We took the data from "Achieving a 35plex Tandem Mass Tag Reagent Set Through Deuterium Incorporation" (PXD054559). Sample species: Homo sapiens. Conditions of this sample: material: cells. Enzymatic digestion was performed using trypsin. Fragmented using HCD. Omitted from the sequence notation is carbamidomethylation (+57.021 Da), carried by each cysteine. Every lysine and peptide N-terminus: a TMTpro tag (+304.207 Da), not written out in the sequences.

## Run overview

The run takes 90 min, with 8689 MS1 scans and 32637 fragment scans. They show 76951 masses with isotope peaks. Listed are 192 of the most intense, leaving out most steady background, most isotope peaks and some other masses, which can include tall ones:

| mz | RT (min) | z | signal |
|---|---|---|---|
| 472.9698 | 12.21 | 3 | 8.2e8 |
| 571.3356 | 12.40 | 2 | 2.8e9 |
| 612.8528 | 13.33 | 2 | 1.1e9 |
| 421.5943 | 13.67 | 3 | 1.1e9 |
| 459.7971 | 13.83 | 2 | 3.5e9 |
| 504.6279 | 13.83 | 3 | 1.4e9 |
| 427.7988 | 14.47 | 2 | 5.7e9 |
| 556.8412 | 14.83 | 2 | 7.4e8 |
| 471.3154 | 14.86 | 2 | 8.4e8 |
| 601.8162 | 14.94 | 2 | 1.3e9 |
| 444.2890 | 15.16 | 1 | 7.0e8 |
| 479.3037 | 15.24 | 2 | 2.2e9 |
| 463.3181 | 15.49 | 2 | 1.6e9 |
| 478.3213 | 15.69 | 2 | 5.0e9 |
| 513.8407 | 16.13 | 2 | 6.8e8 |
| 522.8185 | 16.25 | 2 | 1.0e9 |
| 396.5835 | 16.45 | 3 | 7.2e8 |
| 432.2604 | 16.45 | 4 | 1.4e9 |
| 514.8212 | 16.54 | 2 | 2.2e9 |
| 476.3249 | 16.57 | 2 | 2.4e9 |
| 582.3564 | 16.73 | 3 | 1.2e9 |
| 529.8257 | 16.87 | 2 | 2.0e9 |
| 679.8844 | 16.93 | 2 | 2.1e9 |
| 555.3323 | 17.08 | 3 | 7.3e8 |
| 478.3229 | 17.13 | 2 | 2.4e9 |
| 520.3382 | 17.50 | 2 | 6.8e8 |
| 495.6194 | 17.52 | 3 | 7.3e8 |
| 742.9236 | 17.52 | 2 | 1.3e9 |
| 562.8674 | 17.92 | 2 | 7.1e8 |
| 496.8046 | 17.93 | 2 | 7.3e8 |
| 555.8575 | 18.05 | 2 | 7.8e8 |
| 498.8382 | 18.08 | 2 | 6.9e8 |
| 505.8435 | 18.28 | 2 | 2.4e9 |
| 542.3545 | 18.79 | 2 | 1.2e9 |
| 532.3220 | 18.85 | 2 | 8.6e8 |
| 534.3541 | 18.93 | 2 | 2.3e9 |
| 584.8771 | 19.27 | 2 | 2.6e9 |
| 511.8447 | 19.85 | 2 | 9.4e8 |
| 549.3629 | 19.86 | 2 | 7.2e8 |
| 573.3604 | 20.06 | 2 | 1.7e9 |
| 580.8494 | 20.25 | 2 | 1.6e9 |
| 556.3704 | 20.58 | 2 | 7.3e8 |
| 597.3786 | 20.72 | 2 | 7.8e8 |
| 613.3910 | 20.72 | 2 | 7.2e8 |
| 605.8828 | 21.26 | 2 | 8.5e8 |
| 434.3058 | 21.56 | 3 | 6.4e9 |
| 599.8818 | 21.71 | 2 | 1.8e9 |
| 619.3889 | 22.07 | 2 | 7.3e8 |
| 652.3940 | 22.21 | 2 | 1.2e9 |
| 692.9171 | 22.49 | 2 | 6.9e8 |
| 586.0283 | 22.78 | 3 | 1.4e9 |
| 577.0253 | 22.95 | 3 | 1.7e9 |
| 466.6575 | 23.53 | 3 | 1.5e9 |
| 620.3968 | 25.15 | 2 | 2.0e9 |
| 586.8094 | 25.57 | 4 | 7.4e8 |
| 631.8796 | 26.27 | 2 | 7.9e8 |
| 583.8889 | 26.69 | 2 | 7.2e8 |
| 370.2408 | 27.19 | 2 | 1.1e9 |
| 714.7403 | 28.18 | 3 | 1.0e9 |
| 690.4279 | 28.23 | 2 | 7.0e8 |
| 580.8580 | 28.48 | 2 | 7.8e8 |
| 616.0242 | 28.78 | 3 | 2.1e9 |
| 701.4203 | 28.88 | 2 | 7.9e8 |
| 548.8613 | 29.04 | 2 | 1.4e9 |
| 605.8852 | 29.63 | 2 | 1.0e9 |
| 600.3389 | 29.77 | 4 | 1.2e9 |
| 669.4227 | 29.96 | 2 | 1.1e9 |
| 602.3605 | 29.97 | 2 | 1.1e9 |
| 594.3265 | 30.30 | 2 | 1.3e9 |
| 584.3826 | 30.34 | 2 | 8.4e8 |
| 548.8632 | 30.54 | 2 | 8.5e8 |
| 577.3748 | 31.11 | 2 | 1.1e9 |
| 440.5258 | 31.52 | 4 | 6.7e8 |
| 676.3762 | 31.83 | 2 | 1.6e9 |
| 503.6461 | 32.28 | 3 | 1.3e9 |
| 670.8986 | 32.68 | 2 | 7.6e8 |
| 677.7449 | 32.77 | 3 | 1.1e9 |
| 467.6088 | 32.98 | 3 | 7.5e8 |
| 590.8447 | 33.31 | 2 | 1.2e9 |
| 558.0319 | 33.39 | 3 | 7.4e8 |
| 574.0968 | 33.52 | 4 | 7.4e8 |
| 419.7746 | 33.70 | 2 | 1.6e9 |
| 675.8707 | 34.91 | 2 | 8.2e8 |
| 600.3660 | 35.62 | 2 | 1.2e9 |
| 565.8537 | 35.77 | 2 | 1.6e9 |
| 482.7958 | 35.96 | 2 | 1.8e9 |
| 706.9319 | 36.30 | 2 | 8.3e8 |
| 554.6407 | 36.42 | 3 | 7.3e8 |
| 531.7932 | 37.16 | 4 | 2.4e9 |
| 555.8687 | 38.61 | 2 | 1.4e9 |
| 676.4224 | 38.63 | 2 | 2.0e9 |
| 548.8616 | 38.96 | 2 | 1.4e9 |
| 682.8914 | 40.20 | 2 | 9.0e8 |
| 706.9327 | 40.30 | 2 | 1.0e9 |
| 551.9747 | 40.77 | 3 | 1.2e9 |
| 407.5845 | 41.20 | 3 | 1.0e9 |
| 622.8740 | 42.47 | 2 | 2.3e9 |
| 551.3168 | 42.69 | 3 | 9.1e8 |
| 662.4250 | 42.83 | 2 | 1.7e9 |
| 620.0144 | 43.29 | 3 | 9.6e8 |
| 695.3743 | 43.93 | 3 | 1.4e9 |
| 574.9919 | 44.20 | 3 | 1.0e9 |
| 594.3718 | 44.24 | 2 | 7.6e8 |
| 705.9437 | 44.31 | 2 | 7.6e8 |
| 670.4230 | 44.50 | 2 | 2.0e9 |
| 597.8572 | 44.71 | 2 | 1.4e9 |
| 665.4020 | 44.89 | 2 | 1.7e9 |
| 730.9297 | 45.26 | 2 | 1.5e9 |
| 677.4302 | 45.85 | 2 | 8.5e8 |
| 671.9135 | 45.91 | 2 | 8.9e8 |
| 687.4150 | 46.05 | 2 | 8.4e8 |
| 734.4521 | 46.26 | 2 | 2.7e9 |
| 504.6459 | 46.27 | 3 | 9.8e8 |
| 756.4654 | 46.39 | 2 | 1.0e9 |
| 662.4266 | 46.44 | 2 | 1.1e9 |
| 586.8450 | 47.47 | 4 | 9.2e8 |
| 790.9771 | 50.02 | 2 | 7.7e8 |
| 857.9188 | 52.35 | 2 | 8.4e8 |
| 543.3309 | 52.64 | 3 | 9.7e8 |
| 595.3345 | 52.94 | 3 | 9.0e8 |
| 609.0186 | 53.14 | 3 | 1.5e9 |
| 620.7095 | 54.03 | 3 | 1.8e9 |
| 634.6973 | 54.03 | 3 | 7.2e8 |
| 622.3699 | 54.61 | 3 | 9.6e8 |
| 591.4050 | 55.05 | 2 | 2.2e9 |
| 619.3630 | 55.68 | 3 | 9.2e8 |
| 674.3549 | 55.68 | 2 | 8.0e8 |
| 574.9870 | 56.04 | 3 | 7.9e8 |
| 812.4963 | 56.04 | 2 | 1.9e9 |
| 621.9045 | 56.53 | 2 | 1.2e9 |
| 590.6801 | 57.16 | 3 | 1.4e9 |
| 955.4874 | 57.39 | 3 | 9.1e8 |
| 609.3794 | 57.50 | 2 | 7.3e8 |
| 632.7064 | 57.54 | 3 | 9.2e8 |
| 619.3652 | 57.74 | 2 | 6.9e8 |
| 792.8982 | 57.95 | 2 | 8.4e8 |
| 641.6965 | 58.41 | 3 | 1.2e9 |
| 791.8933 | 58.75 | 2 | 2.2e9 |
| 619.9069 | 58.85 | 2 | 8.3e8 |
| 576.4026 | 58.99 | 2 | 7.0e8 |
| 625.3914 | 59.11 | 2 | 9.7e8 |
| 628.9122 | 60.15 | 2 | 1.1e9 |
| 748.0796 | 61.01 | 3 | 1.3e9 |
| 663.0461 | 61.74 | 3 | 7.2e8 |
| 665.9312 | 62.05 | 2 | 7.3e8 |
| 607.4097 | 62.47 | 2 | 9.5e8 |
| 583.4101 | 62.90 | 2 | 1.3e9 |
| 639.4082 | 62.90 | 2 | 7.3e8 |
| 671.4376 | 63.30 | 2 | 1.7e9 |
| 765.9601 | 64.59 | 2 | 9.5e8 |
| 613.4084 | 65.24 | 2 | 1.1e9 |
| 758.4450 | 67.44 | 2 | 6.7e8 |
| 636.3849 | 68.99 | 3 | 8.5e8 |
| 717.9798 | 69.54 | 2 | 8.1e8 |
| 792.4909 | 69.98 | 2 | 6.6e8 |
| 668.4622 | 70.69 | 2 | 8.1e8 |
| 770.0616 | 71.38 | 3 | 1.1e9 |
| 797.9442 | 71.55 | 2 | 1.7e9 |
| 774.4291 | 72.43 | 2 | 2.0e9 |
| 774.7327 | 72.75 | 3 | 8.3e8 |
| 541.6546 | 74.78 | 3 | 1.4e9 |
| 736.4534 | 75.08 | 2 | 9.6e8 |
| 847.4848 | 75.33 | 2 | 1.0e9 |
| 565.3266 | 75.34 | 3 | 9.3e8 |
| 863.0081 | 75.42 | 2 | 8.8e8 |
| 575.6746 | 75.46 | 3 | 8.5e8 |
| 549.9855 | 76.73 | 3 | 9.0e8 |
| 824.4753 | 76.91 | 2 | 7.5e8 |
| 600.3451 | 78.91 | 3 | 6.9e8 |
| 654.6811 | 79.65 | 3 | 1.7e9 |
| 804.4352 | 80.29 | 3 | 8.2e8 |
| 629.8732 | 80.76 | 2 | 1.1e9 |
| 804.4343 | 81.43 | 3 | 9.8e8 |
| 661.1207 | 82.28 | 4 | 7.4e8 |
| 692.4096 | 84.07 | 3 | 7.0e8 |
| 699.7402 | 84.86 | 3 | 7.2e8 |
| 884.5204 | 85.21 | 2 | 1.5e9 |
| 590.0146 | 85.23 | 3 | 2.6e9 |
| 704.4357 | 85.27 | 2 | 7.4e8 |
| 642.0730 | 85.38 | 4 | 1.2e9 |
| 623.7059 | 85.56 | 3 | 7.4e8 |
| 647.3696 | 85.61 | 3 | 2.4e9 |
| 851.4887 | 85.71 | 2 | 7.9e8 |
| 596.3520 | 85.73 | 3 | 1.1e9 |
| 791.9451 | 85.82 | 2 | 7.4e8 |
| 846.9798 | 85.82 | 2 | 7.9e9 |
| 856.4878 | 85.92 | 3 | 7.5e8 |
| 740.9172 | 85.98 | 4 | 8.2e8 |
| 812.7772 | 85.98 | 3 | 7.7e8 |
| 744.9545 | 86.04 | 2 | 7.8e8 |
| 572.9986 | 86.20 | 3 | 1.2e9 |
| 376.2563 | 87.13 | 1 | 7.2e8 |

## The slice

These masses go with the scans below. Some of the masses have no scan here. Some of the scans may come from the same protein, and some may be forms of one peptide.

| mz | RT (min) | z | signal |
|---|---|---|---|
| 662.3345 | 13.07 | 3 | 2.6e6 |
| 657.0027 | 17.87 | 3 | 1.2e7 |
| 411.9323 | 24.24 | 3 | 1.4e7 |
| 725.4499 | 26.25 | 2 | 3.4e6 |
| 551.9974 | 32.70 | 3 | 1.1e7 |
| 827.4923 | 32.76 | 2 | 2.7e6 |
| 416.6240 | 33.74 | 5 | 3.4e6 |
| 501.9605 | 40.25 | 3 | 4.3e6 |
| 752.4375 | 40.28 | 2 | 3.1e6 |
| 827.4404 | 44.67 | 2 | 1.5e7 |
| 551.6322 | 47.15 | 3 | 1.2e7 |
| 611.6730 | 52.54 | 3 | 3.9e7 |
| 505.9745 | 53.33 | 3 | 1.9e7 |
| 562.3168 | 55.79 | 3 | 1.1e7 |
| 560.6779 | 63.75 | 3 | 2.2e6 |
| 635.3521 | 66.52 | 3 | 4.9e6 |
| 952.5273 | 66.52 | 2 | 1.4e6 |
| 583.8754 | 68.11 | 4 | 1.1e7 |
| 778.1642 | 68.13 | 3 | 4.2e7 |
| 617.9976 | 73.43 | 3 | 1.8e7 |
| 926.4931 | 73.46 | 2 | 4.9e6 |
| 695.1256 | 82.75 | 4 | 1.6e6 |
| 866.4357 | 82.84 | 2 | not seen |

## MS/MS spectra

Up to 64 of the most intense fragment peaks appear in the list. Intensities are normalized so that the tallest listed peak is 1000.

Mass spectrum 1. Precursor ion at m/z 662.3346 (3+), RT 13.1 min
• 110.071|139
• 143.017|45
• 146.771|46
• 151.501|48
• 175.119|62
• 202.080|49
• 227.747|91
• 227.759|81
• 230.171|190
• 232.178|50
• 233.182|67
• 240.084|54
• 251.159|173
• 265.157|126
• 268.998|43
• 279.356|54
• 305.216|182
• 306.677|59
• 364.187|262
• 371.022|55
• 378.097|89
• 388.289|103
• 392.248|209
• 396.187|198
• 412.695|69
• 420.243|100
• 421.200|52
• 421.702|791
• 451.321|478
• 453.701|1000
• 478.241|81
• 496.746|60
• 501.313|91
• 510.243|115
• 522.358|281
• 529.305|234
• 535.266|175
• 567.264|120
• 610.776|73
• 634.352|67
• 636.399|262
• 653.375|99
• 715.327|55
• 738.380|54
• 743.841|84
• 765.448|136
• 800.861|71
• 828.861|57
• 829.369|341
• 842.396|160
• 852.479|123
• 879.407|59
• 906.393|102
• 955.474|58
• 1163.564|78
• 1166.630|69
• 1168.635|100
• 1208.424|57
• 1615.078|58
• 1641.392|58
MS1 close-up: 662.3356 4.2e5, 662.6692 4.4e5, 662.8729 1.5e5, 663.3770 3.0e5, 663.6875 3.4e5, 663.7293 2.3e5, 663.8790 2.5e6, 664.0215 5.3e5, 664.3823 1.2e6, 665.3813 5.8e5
First choice: SHM[Oxidation]DDLNSENAK
Estimated probability: 99%
Other possibilities: none
Source protein: Golgin subfamily B member 1 (GOLGB1, Q14789)
Labelled peaks:
y1: 451.321
y2: 522.358
y3: 636.399
y4: 765.448
y5: 852.479
b1: 392.248
b2: 529.305
b2++: 265.157
b4++: 396.187
b5: 906.393
b5++: 453.701
b6++: 510.243
b7++: 567.264
b8++: 610.776
b5-CH4SO: 842.396
a2: 501.313
int. NS: 202.080
int. M[Oxidation]DD: 378.097
immonium H: 110.071
tag ion: 305.216

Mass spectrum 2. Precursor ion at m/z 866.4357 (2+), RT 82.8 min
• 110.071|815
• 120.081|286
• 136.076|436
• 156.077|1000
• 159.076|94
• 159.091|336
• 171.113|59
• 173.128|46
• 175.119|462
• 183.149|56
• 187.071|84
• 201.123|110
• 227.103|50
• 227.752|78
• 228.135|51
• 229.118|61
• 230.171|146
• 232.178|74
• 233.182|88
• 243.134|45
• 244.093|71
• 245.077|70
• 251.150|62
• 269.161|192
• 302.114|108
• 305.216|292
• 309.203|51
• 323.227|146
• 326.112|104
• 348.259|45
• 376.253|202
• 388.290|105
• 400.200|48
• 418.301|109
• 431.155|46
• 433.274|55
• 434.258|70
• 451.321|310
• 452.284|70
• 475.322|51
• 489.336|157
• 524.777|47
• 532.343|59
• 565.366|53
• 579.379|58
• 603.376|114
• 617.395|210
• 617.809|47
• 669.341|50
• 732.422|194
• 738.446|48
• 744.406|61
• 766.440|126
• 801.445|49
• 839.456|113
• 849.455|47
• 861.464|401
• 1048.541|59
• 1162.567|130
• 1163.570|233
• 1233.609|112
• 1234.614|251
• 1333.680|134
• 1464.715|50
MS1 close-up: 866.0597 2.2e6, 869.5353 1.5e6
First choice: ALQDEWDAVMLH
Estimated probability: 99%
Other possibilities: none
Source protein: Pre-mRNA-processing factor 19 (PRPF19, Q9UMS4)
Labelled peaks:
y1: 156.077
y2: 269.161
y3: 400.200
b1: 376.253
b2: 489.336
b3: 617.395
b4: 732.422
b5: 861.464
b7: 1162.567
b8: 1233.609
y2-H2O: 251.150
a1: 348.259
int. DA-CO: 159.076
int. AV: 171.113
int. DA: 187.071
int. QD: 244.093
int. DE: 245.077
int. WD: 302.114
int. DEW: 431.155
immonium H: 110.071
immonium W: 159.091
tag ion: 305.216

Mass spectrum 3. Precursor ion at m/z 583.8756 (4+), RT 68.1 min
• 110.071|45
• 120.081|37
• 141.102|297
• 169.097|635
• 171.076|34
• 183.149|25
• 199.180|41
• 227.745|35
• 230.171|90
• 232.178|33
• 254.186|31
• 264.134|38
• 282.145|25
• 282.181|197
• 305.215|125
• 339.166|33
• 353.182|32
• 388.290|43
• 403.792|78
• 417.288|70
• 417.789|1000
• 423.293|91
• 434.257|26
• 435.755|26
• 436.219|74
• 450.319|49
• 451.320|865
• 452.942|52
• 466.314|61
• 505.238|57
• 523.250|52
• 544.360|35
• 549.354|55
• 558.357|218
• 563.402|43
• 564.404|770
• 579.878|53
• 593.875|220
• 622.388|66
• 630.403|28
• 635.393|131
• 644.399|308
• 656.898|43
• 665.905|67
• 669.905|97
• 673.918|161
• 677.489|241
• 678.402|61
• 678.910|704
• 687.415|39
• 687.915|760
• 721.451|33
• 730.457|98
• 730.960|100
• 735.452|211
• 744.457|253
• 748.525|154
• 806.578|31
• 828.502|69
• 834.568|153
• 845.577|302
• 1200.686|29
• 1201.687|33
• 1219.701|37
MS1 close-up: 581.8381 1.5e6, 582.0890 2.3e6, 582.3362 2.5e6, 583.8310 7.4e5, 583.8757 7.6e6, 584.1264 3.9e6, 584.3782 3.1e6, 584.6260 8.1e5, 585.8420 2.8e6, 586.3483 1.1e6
First choice: PKPPSATSIPAILK
Estimated probability: 99%
Other possibilities: none
Source protein: Pre-mRNA-processing factor 19 (PRPF19, Q9UMS4)
Labelled peaks:
y1: 451.320
y2: 564.404
y3: 677.489
y4: 748.525
y5: 845.577
y5++: 423.293
b2: 834.568
b2++: 417.789
b3++: 466.314
b5++: 558.357
b6++: 593.875
b7++: 644.399
b8++: 687.915
b9++: 744.457
b11++: 828.502
b5-H2O++: 549.354
b7-H2O++: 635.393
b8-H2O++: 678.910
b9-H2O++: 735.452
a2: 806.578
int. PA-CO: 141.102
int. PA: 169.097
int. PPS-H2O: 264.134
int. PPS: 282.145
int. IPA: 282.181
int. PPSA: 353.182
tag ion: 305.215

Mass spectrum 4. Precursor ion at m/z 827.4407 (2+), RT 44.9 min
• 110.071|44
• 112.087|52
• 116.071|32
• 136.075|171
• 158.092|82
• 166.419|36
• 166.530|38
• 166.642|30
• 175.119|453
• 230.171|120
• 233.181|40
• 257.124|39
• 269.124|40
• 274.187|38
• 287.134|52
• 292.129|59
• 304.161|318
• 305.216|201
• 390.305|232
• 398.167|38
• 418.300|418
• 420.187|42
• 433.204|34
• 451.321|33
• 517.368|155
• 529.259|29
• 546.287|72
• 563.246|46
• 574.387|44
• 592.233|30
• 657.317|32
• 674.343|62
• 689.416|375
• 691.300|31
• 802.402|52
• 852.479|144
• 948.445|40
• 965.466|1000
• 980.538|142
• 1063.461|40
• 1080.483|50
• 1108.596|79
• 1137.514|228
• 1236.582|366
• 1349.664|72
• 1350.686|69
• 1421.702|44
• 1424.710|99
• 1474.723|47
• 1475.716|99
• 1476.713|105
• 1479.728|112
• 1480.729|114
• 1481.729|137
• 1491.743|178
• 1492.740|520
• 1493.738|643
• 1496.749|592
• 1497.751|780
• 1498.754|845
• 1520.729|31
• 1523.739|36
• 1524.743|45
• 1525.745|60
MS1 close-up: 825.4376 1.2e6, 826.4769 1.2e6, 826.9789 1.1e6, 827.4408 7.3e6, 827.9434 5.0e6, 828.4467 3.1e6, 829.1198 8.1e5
First choice: IVGDYQQLEER
Estimated probability: 99%
Other possibilities: none
Source protein: Golgin subfamily B member 1 (GOLGB1, Q14789)
Labelled peaks:
y1: 175.119
y2: 304.161
y3: 433.204
y4: 546.287
y5: 674.343
y6: 802.402
y7: 965.466
y8: 1080.483
y9: 1137.514
y10: 1236.582
b1: 418.300
b2: 517.368
b3: 574.387
b4: 689.416
b5: 852.479
b6: 980.538
b7: 1108.596
y1-NH3: 158.092
y2-NH3: 287.134
y4-NH3: 529.259
y5-NH3: 657.317
y7-NH3: 948.445
y8-NH3: 1063.461
a1: 390.305
int. QQ: 257.124
int. YQ: 292.129
int. YQQ: 420.187
immonium R-NH3: 112.087
immonium Y: 136.075
tag ion: 305.216

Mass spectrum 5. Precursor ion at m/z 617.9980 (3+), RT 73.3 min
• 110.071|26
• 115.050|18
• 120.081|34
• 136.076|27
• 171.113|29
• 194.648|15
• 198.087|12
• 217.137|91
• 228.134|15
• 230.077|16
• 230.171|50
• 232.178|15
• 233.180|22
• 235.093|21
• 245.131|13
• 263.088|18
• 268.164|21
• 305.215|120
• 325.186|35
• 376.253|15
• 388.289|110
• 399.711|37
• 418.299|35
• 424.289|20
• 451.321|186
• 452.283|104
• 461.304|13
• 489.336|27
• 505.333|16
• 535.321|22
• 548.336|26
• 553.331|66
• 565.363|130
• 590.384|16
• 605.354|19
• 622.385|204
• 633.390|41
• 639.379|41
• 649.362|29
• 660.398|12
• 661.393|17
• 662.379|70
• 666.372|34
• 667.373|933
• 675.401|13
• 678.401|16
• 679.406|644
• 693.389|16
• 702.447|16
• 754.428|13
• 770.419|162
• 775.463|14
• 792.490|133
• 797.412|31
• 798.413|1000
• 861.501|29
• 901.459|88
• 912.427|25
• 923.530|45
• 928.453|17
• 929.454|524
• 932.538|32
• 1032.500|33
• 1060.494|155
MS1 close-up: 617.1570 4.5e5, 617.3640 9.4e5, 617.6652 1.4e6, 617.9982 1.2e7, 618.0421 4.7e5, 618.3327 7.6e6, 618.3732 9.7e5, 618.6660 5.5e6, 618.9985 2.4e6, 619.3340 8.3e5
First choice: FTNMMMIGGNK
Estimated probability: 99%
Other possibilities: none
Source protein: Small ribosomal subunit protein uS7m (MRPS7, Q9Y2R9)
Labelled peaks:
y1: 451.321
y2: 565.363
y3: 622.385
y4: 679.406
y5: 792.490
y6: 923.530
b1: 452.283
b2: 553.331
b3: 667.373
b4: 798.413
b5: 929.454
b6: 1060.494
y2-NH3: 548.336
y3-NH3: 605.354
y4-H2O: 661.393
y4-NH3: 662.379
y5-NH3: 775.463
b2-H2O: 535.321
b3-H2O: 649.362
b5-NH3: 912.427
a1: 424.289
a3: 639.379
a4: 770.419
a5: 901.459
a6: 1032.500
int. GG: 115.050
int. IG: 171.113
int. MI-CO: 217.137
int. IGG: 228.134
int. MM-CO: 235.093
int. MI: 245.131
int. MM: 263.088
immonium F: 120.081
tag ion: 305.215

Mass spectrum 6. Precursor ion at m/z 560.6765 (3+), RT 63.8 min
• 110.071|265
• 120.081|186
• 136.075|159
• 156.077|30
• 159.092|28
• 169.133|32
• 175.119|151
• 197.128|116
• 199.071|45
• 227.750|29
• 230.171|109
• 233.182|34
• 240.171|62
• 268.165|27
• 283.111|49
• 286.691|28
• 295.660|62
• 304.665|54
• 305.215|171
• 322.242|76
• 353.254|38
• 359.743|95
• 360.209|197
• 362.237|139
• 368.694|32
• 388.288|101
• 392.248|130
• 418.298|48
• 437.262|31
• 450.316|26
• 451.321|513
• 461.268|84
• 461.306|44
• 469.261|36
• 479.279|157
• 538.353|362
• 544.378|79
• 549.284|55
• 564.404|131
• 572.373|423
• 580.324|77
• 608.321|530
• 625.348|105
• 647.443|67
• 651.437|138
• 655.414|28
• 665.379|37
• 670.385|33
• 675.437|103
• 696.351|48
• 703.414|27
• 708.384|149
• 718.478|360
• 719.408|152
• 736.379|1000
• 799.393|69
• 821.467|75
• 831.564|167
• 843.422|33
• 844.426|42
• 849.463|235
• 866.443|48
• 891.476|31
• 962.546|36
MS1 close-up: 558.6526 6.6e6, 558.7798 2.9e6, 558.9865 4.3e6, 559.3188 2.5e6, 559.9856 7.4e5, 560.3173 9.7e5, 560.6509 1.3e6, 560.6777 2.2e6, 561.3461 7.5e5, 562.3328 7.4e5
First choice: SSEQILAT[Dehydrated]LK
Estimated probability: 90%
Other possibilities: none
Source protein: Pre-mRNA-processing factor 19 (PRPF19, Q9UMS4)
Labelled peaks:
y1: 451.321
y2: 564.404
y3: 647.443
y4: 718.478
y4++: 359.743
y5: 831.564
b1: 392.248
b2: 479.279
b3: 608.321
b4: 736.379
b5: 849.463
b6: 962.546
b2-H2O: 461.268
a3: 580.324
a4: 708.384
a5: 821.467
int. T[Dehydrated]L-CO: 169.133
int. T[Dehydrated]L: 197.128
int. LAT[Dehydrated]: 268.165
tag ion: 305.215

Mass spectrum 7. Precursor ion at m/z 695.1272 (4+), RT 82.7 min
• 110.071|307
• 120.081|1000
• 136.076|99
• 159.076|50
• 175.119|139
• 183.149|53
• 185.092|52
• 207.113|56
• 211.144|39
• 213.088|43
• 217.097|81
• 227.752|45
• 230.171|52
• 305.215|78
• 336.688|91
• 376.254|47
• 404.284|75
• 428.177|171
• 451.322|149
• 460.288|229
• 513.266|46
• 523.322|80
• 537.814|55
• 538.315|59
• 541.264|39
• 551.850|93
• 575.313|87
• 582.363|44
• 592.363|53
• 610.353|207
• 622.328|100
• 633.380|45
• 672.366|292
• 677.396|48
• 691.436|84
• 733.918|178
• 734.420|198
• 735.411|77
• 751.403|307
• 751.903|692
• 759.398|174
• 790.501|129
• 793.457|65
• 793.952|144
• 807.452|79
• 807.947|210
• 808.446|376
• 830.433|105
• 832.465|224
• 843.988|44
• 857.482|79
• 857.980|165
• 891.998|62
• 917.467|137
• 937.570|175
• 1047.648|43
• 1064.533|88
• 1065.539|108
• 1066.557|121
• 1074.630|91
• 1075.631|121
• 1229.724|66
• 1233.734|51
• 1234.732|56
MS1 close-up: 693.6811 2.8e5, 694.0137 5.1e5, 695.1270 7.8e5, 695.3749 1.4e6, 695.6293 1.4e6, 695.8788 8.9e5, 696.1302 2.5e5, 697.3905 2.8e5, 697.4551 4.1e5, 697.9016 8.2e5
First choice: VTSVVFHPSQDLVFSASPDATIR
Estimated probability: 99%
Other possibilities: none
Source protein: Pre-mRNA-processing factor 19 (PRPF19, Q9UMS4)
Labelled peaks:
y1: 175.119
y4: 460.288
y5: 575.313
y6: 672.366
y6++: 336.688
y7: 759.398
y8: 830.433
y9: 917.467
y10: 1064.533
b1: 404.284
b3: 592.363
b4: 691.436
b5: 790.501
b6: 937.570
b7: 1074.630
b7++: 537.814
b11++: 751.403
b12++: 807.947
b13++: 857.482
int. SA: 159.076
int. PS: 185.092
int. PD: 213.088
int. PSQD: 428.177
int. PSQDL: 541.264
immonium H: 110.071
immonium F: 120.081
tag ion: 305.215
b7++ M+1: 538.315
b12++ M+1: 808.446
y10 M+1: 1065.539
b7 M+1: 1075.631

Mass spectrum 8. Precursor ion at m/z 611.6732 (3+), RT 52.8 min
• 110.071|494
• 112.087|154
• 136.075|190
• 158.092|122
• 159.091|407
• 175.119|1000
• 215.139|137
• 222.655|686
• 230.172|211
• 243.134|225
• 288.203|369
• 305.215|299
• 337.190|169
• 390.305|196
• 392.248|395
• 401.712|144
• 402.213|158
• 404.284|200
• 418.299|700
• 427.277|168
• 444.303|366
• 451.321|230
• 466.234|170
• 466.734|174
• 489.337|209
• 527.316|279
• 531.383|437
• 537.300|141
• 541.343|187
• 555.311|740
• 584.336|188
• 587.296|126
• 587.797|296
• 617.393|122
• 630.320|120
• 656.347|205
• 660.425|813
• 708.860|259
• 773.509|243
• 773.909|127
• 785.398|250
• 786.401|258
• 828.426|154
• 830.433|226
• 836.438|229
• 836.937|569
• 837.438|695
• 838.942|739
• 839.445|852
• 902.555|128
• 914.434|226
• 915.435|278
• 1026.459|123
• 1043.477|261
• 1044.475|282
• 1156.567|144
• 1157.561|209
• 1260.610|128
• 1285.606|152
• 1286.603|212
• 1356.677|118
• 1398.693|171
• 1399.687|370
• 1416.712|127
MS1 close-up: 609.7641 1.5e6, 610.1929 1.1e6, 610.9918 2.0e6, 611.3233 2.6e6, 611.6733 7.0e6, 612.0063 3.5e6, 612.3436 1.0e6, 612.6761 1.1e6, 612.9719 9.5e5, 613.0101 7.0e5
First choice: ILELEEENDRLR
Estimated probability: 99%
Other possibilities: none
Source protein: Golgin subfamily B member 1 (GOLGB1, Q14789)
Labelled peaks:
y1: 175.119
y2: 288.203
y3: 444.303
y3++: 222.655
y5++: 337.190
y6++: 401.712
y7++: 466.234
y9++: 587.296
b1: 418.299
b2: 531.383
b3: 660.425
b4: 773.509
b5: 902.555
y1-NH3: 158.092
y3-NH3: 427.277
y5-NH3: 656.347
y7-NH3: 914.434
y8-NH3: 1043.477
y9-NH3: 1156.567
y10-NH3: 1285.606
y11-NH3: 1398.693
a1: 390.305
immonium R-NH3: 112.087
tag ion: 305.215
y7++ M+1: 466.734
y8-NH3 M+1: 1044.475
y10-NH3 M+1: 1286.603

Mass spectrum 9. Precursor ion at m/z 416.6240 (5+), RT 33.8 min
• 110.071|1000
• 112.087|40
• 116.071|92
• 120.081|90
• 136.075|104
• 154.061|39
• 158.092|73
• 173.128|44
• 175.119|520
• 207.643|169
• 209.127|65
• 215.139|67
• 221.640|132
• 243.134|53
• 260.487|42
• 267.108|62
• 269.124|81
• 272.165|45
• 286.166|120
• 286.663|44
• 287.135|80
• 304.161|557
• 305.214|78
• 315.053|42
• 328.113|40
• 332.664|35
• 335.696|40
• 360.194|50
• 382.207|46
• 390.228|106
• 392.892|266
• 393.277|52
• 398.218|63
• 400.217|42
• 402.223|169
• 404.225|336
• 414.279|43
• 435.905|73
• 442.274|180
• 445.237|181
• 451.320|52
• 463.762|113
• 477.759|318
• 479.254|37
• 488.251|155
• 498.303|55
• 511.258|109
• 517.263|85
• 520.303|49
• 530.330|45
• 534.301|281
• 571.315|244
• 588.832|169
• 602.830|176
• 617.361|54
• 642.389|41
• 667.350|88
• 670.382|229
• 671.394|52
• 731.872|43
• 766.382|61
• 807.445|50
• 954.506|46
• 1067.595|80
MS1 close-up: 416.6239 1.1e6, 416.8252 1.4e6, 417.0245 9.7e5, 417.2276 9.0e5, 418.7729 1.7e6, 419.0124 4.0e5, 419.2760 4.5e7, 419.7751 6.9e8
First choice: HEVHFLHEESILER
Estimated probability: 99%
Other possibilities: none
Source protein: DNA mismatch repair protein Mlh1 (MLH1, P40692)
Labelled peaks:
y1: 175.119
y2: 304.161
y3++: 209.127
y4: 530.330
y5: 617.361
b1: 442.274
b1++: 221.640
b2: 571.315
b3: 670.382
b3++: 335.696
b4: 807.445
b4++: 404.225
b5: 954.506
b5++: 477.759
b6: 1067.595
b6++: 534.301
b7++: 602.830
b7+++: 402.223
b8++: 667.350
b8+++: 445.237
b9++: 731.872
b9+++: 488.251
b10+++: 517.263
y1-NH3: 158.092
y2-NH3: 287.135
y3-NH3: 400.217
b10-H2O++: 766.382
a1: 414.279
a3: 642.389
int. LE-CO: 215.139
int. LE: 243.134
int. HE: 267.108
int. HFL: 398.218
immonium H: 110.071
immonium R-NH3: 112.087
immonium F: 120.081
tag ion: 305.214

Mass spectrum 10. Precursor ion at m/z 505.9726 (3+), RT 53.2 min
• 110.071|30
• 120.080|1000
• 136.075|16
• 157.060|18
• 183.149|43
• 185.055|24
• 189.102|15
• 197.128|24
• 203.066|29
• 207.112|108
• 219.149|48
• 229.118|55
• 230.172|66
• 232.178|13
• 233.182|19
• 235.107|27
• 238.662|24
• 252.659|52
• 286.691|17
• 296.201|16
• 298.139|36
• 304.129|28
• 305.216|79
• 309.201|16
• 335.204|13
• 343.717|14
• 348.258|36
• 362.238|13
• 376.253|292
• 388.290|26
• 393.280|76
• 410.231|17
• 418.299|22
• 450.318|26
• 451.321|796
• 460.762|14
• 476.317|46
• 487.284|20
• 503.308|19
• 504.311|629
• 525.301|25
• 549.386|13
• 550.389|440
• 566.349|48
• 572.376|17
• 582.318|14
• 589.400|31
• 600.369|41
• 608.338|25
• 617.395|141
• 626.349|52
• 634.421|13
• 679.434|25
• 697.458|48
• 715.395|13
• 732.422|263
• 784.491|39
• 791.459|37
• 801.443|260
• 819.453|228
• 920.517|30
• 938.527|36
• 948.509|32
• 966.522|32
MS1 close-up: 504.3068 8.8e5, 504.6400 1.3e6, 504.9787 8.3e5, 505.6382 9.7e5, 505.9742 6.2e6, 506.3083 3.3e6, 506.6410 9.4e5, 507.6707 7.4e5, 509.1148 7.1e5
First choice: AQLDSFVK
Estimated probability: 99%
Other possibilities: none
Source protein: Golgin subfamily B member 1 (GOLGB1, Q14789)
Labelled peaks:
y1: 451.321
y2: 550.389
y3: 697.458
y4: 784.491
b1: 376.253
b2: 504.311
b3: 617.395
b4: 732.422
b5: 819.453
b6: 966.522
b2-NH3: 487.284
b3-NH3: 600.369
b4-NH3: 715.395
b5-H2O: 801.443
b6-H2O: 948.509
a1: 348.258
a2: 476.317
a3: 589.400
a5: 791.459
a6: 938.527
int. DS-H2O: 185.055
int. DS: 203.066
int. SF-CO: 207.112
int. LD: 229.118
int. SF: 235.107
immonium F: 120.080
tag ion: 305.216

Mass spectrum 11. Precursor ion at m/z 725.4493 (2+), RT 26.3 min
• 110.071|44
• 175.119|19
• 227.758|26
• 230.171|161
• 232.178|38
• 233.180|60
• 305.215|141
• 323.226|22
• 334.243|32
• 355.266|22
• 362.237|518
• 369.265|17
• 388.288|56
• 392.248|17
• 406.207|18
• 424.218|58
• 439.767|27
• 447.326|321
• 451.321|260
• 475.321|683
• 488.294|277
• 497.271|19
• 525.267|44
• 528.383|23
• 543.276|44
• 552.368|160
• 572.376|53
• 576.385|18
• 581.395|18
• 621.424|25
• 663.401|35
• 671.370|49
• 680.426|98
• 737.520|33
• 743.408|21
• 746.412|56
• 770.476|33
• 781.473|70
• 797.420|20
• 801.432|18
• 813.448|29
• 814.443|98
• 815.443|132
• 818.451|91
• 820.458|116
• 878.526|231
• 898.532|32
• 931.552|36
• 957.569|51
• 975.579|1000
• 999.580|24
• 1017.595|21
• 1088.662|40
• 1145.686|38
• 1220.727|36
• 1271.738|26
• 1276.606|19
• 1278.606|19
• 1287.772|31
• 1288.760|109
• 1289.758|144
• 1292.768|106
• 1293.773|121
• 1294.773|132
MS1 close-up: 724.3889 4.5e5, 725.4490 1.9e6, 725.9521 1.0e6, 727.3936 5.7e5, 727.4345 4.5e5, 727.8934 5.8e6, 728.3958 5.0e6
First choice: GLPPTQTK
Estimated probability: 99%
Other possibilities: none
Source protein: OTU domain-containing protein 7B (OTUD7B, Q6GQQ9)
Labelled peaks:
y1: 451.321
y2: 552.368
y3: 680.426
y4: 781.473
y5: 878.526
y5++: 439.767
y6: 975.579
y6++: 488.294
y7: 1088.662
b1: 362.237
b2: 475.321
b3: 572.376
b5: 770.476
b6: 898.532
b7: 999.580
y3-NH3: 663.401
y6-H2O: 957.569
a1: 334.243
a2: 447.326
int. PPTQ: 424.218
int. PPTQT: 525.267
tag ion: 305.215

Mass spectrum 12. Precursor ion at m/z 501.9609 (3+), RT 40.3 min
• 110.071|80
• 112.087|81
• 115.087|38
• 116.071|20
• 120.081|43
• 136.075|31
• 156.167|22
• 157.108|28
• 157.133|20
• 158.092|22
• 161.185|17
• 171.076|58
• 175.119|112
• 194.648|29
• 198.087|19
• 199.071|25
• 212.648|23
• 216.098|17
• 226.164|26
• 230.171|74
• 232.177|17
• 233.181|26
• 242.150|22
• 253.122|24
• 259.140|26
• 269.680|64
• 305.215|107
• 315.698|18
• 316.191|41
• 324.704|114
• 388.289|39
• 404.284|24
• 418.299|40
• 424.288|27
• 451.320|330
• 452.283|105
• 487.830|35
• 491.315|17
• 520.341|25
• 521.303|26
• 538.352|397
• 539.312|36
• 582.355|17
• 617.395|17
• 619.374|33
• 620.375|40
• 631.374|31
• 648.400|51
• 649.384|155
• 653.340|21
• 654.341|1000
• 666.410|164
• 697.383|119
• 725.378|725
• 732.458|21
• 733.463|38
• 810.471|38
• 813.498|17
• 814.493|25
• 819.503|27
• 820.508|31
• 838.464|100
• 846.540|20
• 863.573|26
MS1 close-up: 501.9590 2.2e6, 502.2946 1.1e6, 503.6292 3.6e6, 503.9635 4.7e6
First choice: FSDAIQSK
Estimated probability: 99%
Other possibilities: none
Source protein: Golgin subfamily B member 1 (GOLGB1, Q14789)
Labelled peaks:
y1: 451.320
y1++: 226.164
y2: 538.352
y2++: 269.680
y3: 666.410
b1: 452.283
b2: 539.312
b3: 654.341
b4: 725.378
b5: 838.464
y2-H2O: 520.341
y3-H2O: 648.400
y3-NH3: 649.384
y3-H2O++: 324.704
b2-H2O: 521.303
a1: 424.288
a4: 697.383
a5: 810.471
int. QS-H2O: 198.087
int. QS: 216.098
int. IQ: 242.150
immonium F: 120.081
tag ion: 305.215

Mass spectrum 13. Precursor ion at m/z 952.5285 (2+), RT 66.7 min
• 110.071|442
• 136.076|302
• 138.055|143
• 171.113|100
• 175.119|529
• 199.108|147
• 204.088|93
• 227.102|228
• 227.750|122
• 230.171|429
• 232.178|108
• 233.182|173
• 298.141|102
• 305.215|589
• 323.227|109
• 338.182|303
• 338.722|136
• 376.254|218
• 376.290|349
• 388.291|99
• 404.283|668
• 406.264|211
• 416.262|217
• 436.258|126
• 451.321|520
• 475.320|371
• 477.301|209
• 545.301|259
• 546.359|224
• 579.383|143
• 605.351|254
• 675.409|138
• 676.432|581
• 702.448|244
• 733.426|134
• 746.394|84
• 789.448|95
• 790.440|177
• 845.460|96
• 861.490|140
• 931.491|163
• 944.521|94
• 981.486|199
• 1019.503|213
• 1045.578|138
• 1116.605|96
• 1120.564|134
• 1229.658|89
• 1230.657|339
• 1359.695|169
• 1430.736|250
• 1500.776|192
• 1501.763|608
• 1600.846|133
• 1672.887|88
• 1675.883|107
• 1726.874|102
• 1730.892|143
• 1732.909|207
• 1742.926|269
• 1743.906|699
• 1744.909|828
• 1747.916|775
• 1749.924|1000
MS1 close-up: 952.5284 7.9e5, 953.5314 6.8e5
First choice: VAAENALSVAEEQIR
Estimated probability: 99%
Other possibilities: none
Source protein: Golgin subfamily B member 1 (GOLGB1, Q14789)
Labelled peaks:
y1: 175.119
y3: 416.262
y4: 545.301
y8: 931.491
y11: 1229.658
y14: 1500.776
b1: 404.283
b2: 475.320
b3: 546.359
b4: 675.409
b5: 789.448
a1: 376.290
tag ion: 305.215

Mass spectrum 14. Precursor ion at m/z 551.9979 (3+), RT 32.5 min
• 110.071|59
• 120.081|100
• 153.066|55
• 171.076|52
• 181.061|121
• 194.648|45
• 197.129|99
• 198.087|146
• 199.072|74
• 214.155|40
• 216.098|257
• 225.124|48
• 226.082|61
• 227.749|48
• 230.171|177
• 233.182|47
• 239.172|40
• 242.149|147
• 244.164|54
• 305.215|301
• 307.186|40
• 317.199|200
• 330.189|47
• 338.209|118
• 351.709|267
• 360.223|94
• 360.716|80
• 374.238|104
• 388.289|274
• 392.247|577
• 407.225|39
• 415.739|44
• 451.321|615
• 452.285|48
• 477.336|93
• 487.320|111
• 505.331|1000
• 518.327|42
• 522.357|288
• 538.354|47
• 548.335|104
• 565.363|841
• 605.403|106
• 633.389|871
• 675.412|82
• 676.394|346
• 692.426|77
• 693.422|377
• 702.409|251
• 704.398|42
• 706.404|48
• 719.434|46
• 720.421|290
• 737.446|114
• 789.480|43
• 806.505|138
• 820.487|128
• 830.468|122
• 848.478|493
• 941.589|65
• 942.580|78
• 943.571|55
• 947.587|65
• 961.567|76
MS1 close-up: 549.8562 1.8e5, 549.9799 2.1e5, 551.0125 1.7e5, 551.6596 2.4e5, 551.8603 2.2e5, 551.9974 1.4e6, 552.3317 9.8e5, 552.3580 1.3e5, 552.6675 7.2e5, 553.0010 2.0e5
First choice: SLQSQLQNK
Estimated probability: 99%
Other possibilities: none
Source protein: Golgin subfamily B member 1 (GOLGB1, Q14789)
Labelled peaks:
y1: 451.321
y2: 565.363
y3: 693.422
y4: 806.505
b1: 392.247
b2: 505.331
b3: 633.389
b4: 720.421
b5: 848.478
b6: 961.567
y2-NH3: 548.335
y3-H2O: 675.412
y3-NH3: 676.394
y4-NH3: 789.480
b2-H2O: 487.320
b4-H2O: 702.409
b5-H2O: 830.468
a2: 477.336
a4: 692.426
a5: 820.487
int. QS-H2O: 198.087
int. LQ-CO: 214.155
int. QS: 216.098
int. LQ: 242.149
tag ion: 305.215

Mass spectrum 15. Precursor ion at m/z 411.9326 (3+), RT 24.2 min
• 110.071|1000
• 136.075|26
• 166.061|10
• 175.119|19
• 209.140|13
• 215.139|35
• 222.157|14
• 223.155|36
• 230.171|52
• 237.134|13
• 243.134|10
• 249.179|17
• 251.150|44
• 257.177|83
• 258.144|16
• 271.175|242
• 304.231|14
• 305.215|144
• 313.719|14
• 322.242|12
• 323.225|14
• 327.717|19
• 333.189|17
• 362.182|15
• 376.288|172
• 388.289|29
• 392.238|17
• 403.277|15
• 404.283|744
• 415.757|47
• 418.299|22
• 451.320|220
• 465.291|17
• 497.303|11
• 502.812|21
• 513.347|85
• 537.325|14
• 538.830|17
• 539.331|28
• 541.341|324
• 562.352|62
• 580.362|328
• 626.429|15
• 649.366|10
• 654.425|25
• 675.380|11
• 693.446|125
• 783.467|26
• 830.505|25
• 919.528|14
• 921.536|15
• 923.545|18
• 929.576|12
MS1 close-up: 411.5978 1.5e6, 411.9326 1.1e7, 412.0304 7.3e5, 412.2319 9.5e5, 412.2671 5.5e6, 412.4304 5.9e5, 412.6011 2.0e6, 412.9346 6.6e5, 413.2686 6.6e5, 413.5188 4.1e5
First choice: none found

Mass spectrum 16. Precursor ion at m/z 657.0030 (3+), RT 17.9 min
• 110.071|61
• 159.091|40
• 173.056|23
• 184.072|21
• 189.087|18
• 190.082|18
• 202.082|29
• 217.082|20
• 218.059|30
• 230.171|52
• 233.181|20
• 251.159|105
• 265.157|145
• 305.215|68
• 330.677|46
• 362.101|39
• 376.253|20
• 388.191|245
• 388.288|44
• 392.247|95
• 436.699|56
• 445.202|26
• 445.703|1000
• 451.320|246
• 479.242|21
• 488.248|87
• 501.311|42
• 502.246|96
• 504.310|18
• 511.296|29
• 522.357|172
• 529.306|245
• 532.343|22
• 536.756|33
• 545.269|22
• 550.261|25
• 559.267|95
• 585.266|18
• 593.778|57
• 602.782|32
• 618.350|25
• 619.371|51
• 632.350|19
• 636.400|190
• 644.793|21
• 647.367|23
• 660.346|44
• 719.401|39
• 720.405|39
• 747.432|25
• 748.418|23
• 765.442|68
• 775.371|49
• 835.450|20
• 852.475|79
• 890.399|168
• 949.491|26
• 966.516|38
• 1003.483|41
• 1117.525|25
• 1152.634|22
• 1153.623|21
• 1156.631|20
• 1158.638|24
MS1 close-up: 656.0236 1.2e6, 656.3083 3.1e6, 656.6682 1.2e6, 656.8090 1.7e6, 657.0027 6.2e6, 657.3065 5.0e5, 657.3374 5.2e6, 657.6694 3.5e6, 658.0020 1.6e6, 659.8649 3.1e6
Relative to scan 1, the neutral mass is about 15.99 Da lighter. The peaks in common include scan 1's b1, b2, b2++, y1, y2, y3, y4 and y5. Shifted by that mass, divided by the ion's charge: that scan's b4++ to 388.191, b5 to 890.399, b5++ to 445.703, b6++ to 502.246, b7++ to 559.267.
First choice: SHMDDLNSENAK
Estimated probability: 99%
Other possibilities: none
Source protein: Golgin subfamily B member 1 (GOLGB1, Q14789)
Labelled peaks:
y1: 451.320
y2: 522.357
y3: 636.400
y4: 765.442
y5: 852.475
y6: 966.516
b1: 392.247
b2: 529.306
b2++: 265.157
b3: 660.346
b3++: 330.677
b4: 775.371
b4++: 388.191
b5: 890.399
b5++: 445.703
b6: 1003.483
b6++: 502.246
b7: 1117.525
b7++: 559.267
b8++: 602.782
y3-NH3: 619.371
y4-H2O: 747.432
y4-NH3: 748.418
y5-NH3: 835.450
y6-NH3: 949.491
b2-H2O: 511.296
b5-H2O++: 436.699
b7-H2O++: 550.261
b8-H2O++: 593.778
a2: 501.311
a3: 632.350
int. NS-H2O: 184.072
int. SE-CO: 189.087
int. NS: 202.082
int. SE: 217.082
int. MDD: 362.101
immonium H: 110.071
tag ion: 305.215

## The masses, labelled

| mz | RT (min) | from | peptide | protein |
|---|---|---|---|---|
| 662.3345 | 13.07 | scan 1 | SHM[Oxidation]DDLNSENAK | GOLGB1 |
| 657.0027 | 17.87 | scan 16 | SHMDDLNSENAK | GOLGB1 |
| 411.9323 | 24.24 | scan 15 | unlabelled | - |
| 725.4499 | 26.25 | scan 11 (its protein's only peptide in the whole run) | GLPPTQTK | OTUD7B (rests on one peptide) |
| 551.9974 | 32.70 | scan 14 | SLQSQLQNK | GOLGB1 |
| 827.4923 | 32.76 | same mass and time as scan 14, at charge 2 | SLQSQLQNK | GOLGB1 |
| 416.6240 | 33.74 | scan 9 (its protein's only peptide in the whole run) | HEVHFLHEESILER | MLH1 (rests on one peptide) |
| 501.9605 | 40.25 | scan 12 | FSDAIQSK | GOLGB1 |
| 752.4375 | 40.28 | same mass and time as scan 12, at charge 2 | FSDAIQSK | GOLGB1 |
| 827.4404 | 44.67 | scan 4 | IVGDYQQLEER | GOLGB1 |
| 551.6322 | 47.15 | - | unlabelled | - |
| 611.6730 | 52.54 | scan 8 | ILELEEENDRLR | GOLGB1 |
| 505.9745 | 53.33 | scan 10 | AQLDSFVK | GOLGB1 |
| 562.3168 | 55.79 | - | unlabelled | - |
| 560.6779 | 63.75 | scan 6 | SSEQILAT[Dehydrated]LK | PRPF19 |
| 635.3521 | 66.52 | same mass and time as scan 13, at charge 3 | VAAENALSVAEEQIR | GOLGB1 |
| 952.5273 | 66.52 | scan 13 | VAAENALSVAEEQIR | GOLGB1 |
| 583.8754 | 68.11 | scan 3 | PKPPSATSIPAILK | PRPF19 |
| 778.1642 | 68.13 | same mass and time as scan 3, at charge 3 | PKPPSATSIPAILK | PRPF19 |
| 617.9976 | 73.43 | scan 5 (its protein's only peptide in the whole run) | FTNMMMIGGNK | MRPS7 (rests on one peptide) |
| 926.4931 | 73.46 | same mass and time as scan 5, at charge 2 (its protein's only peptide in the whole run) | FTNMMMIGGNK | MRPS7 (rests on one peptide) |
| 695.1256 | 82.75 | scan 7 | VTSVVFHPSQDLVFSASPDATIR | PRPF19 |
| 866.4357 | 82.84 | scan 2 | ALQDEWDAVMLH | PRPF19 |

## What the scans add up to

- Scans 1, 4, 8, 10, 12, 13, 14 and 16: 7 peptides of Golgin subfamily B member 1 (GOLGB1, Q14789). These scans cover residues 835-843, 1689-1700, 2215-2222, 2457-2464, 2476-2486, 2517-2528 and 3165-3179 of its 3259 residues.
- Scans 2, 3, 6 and 7: 4 peptides of Pre-mRNA-processing factor 19 (PRPF19, Q9UMS4). These scans cover residues 63-88, 252-261 and 267-289 of its 504 residues.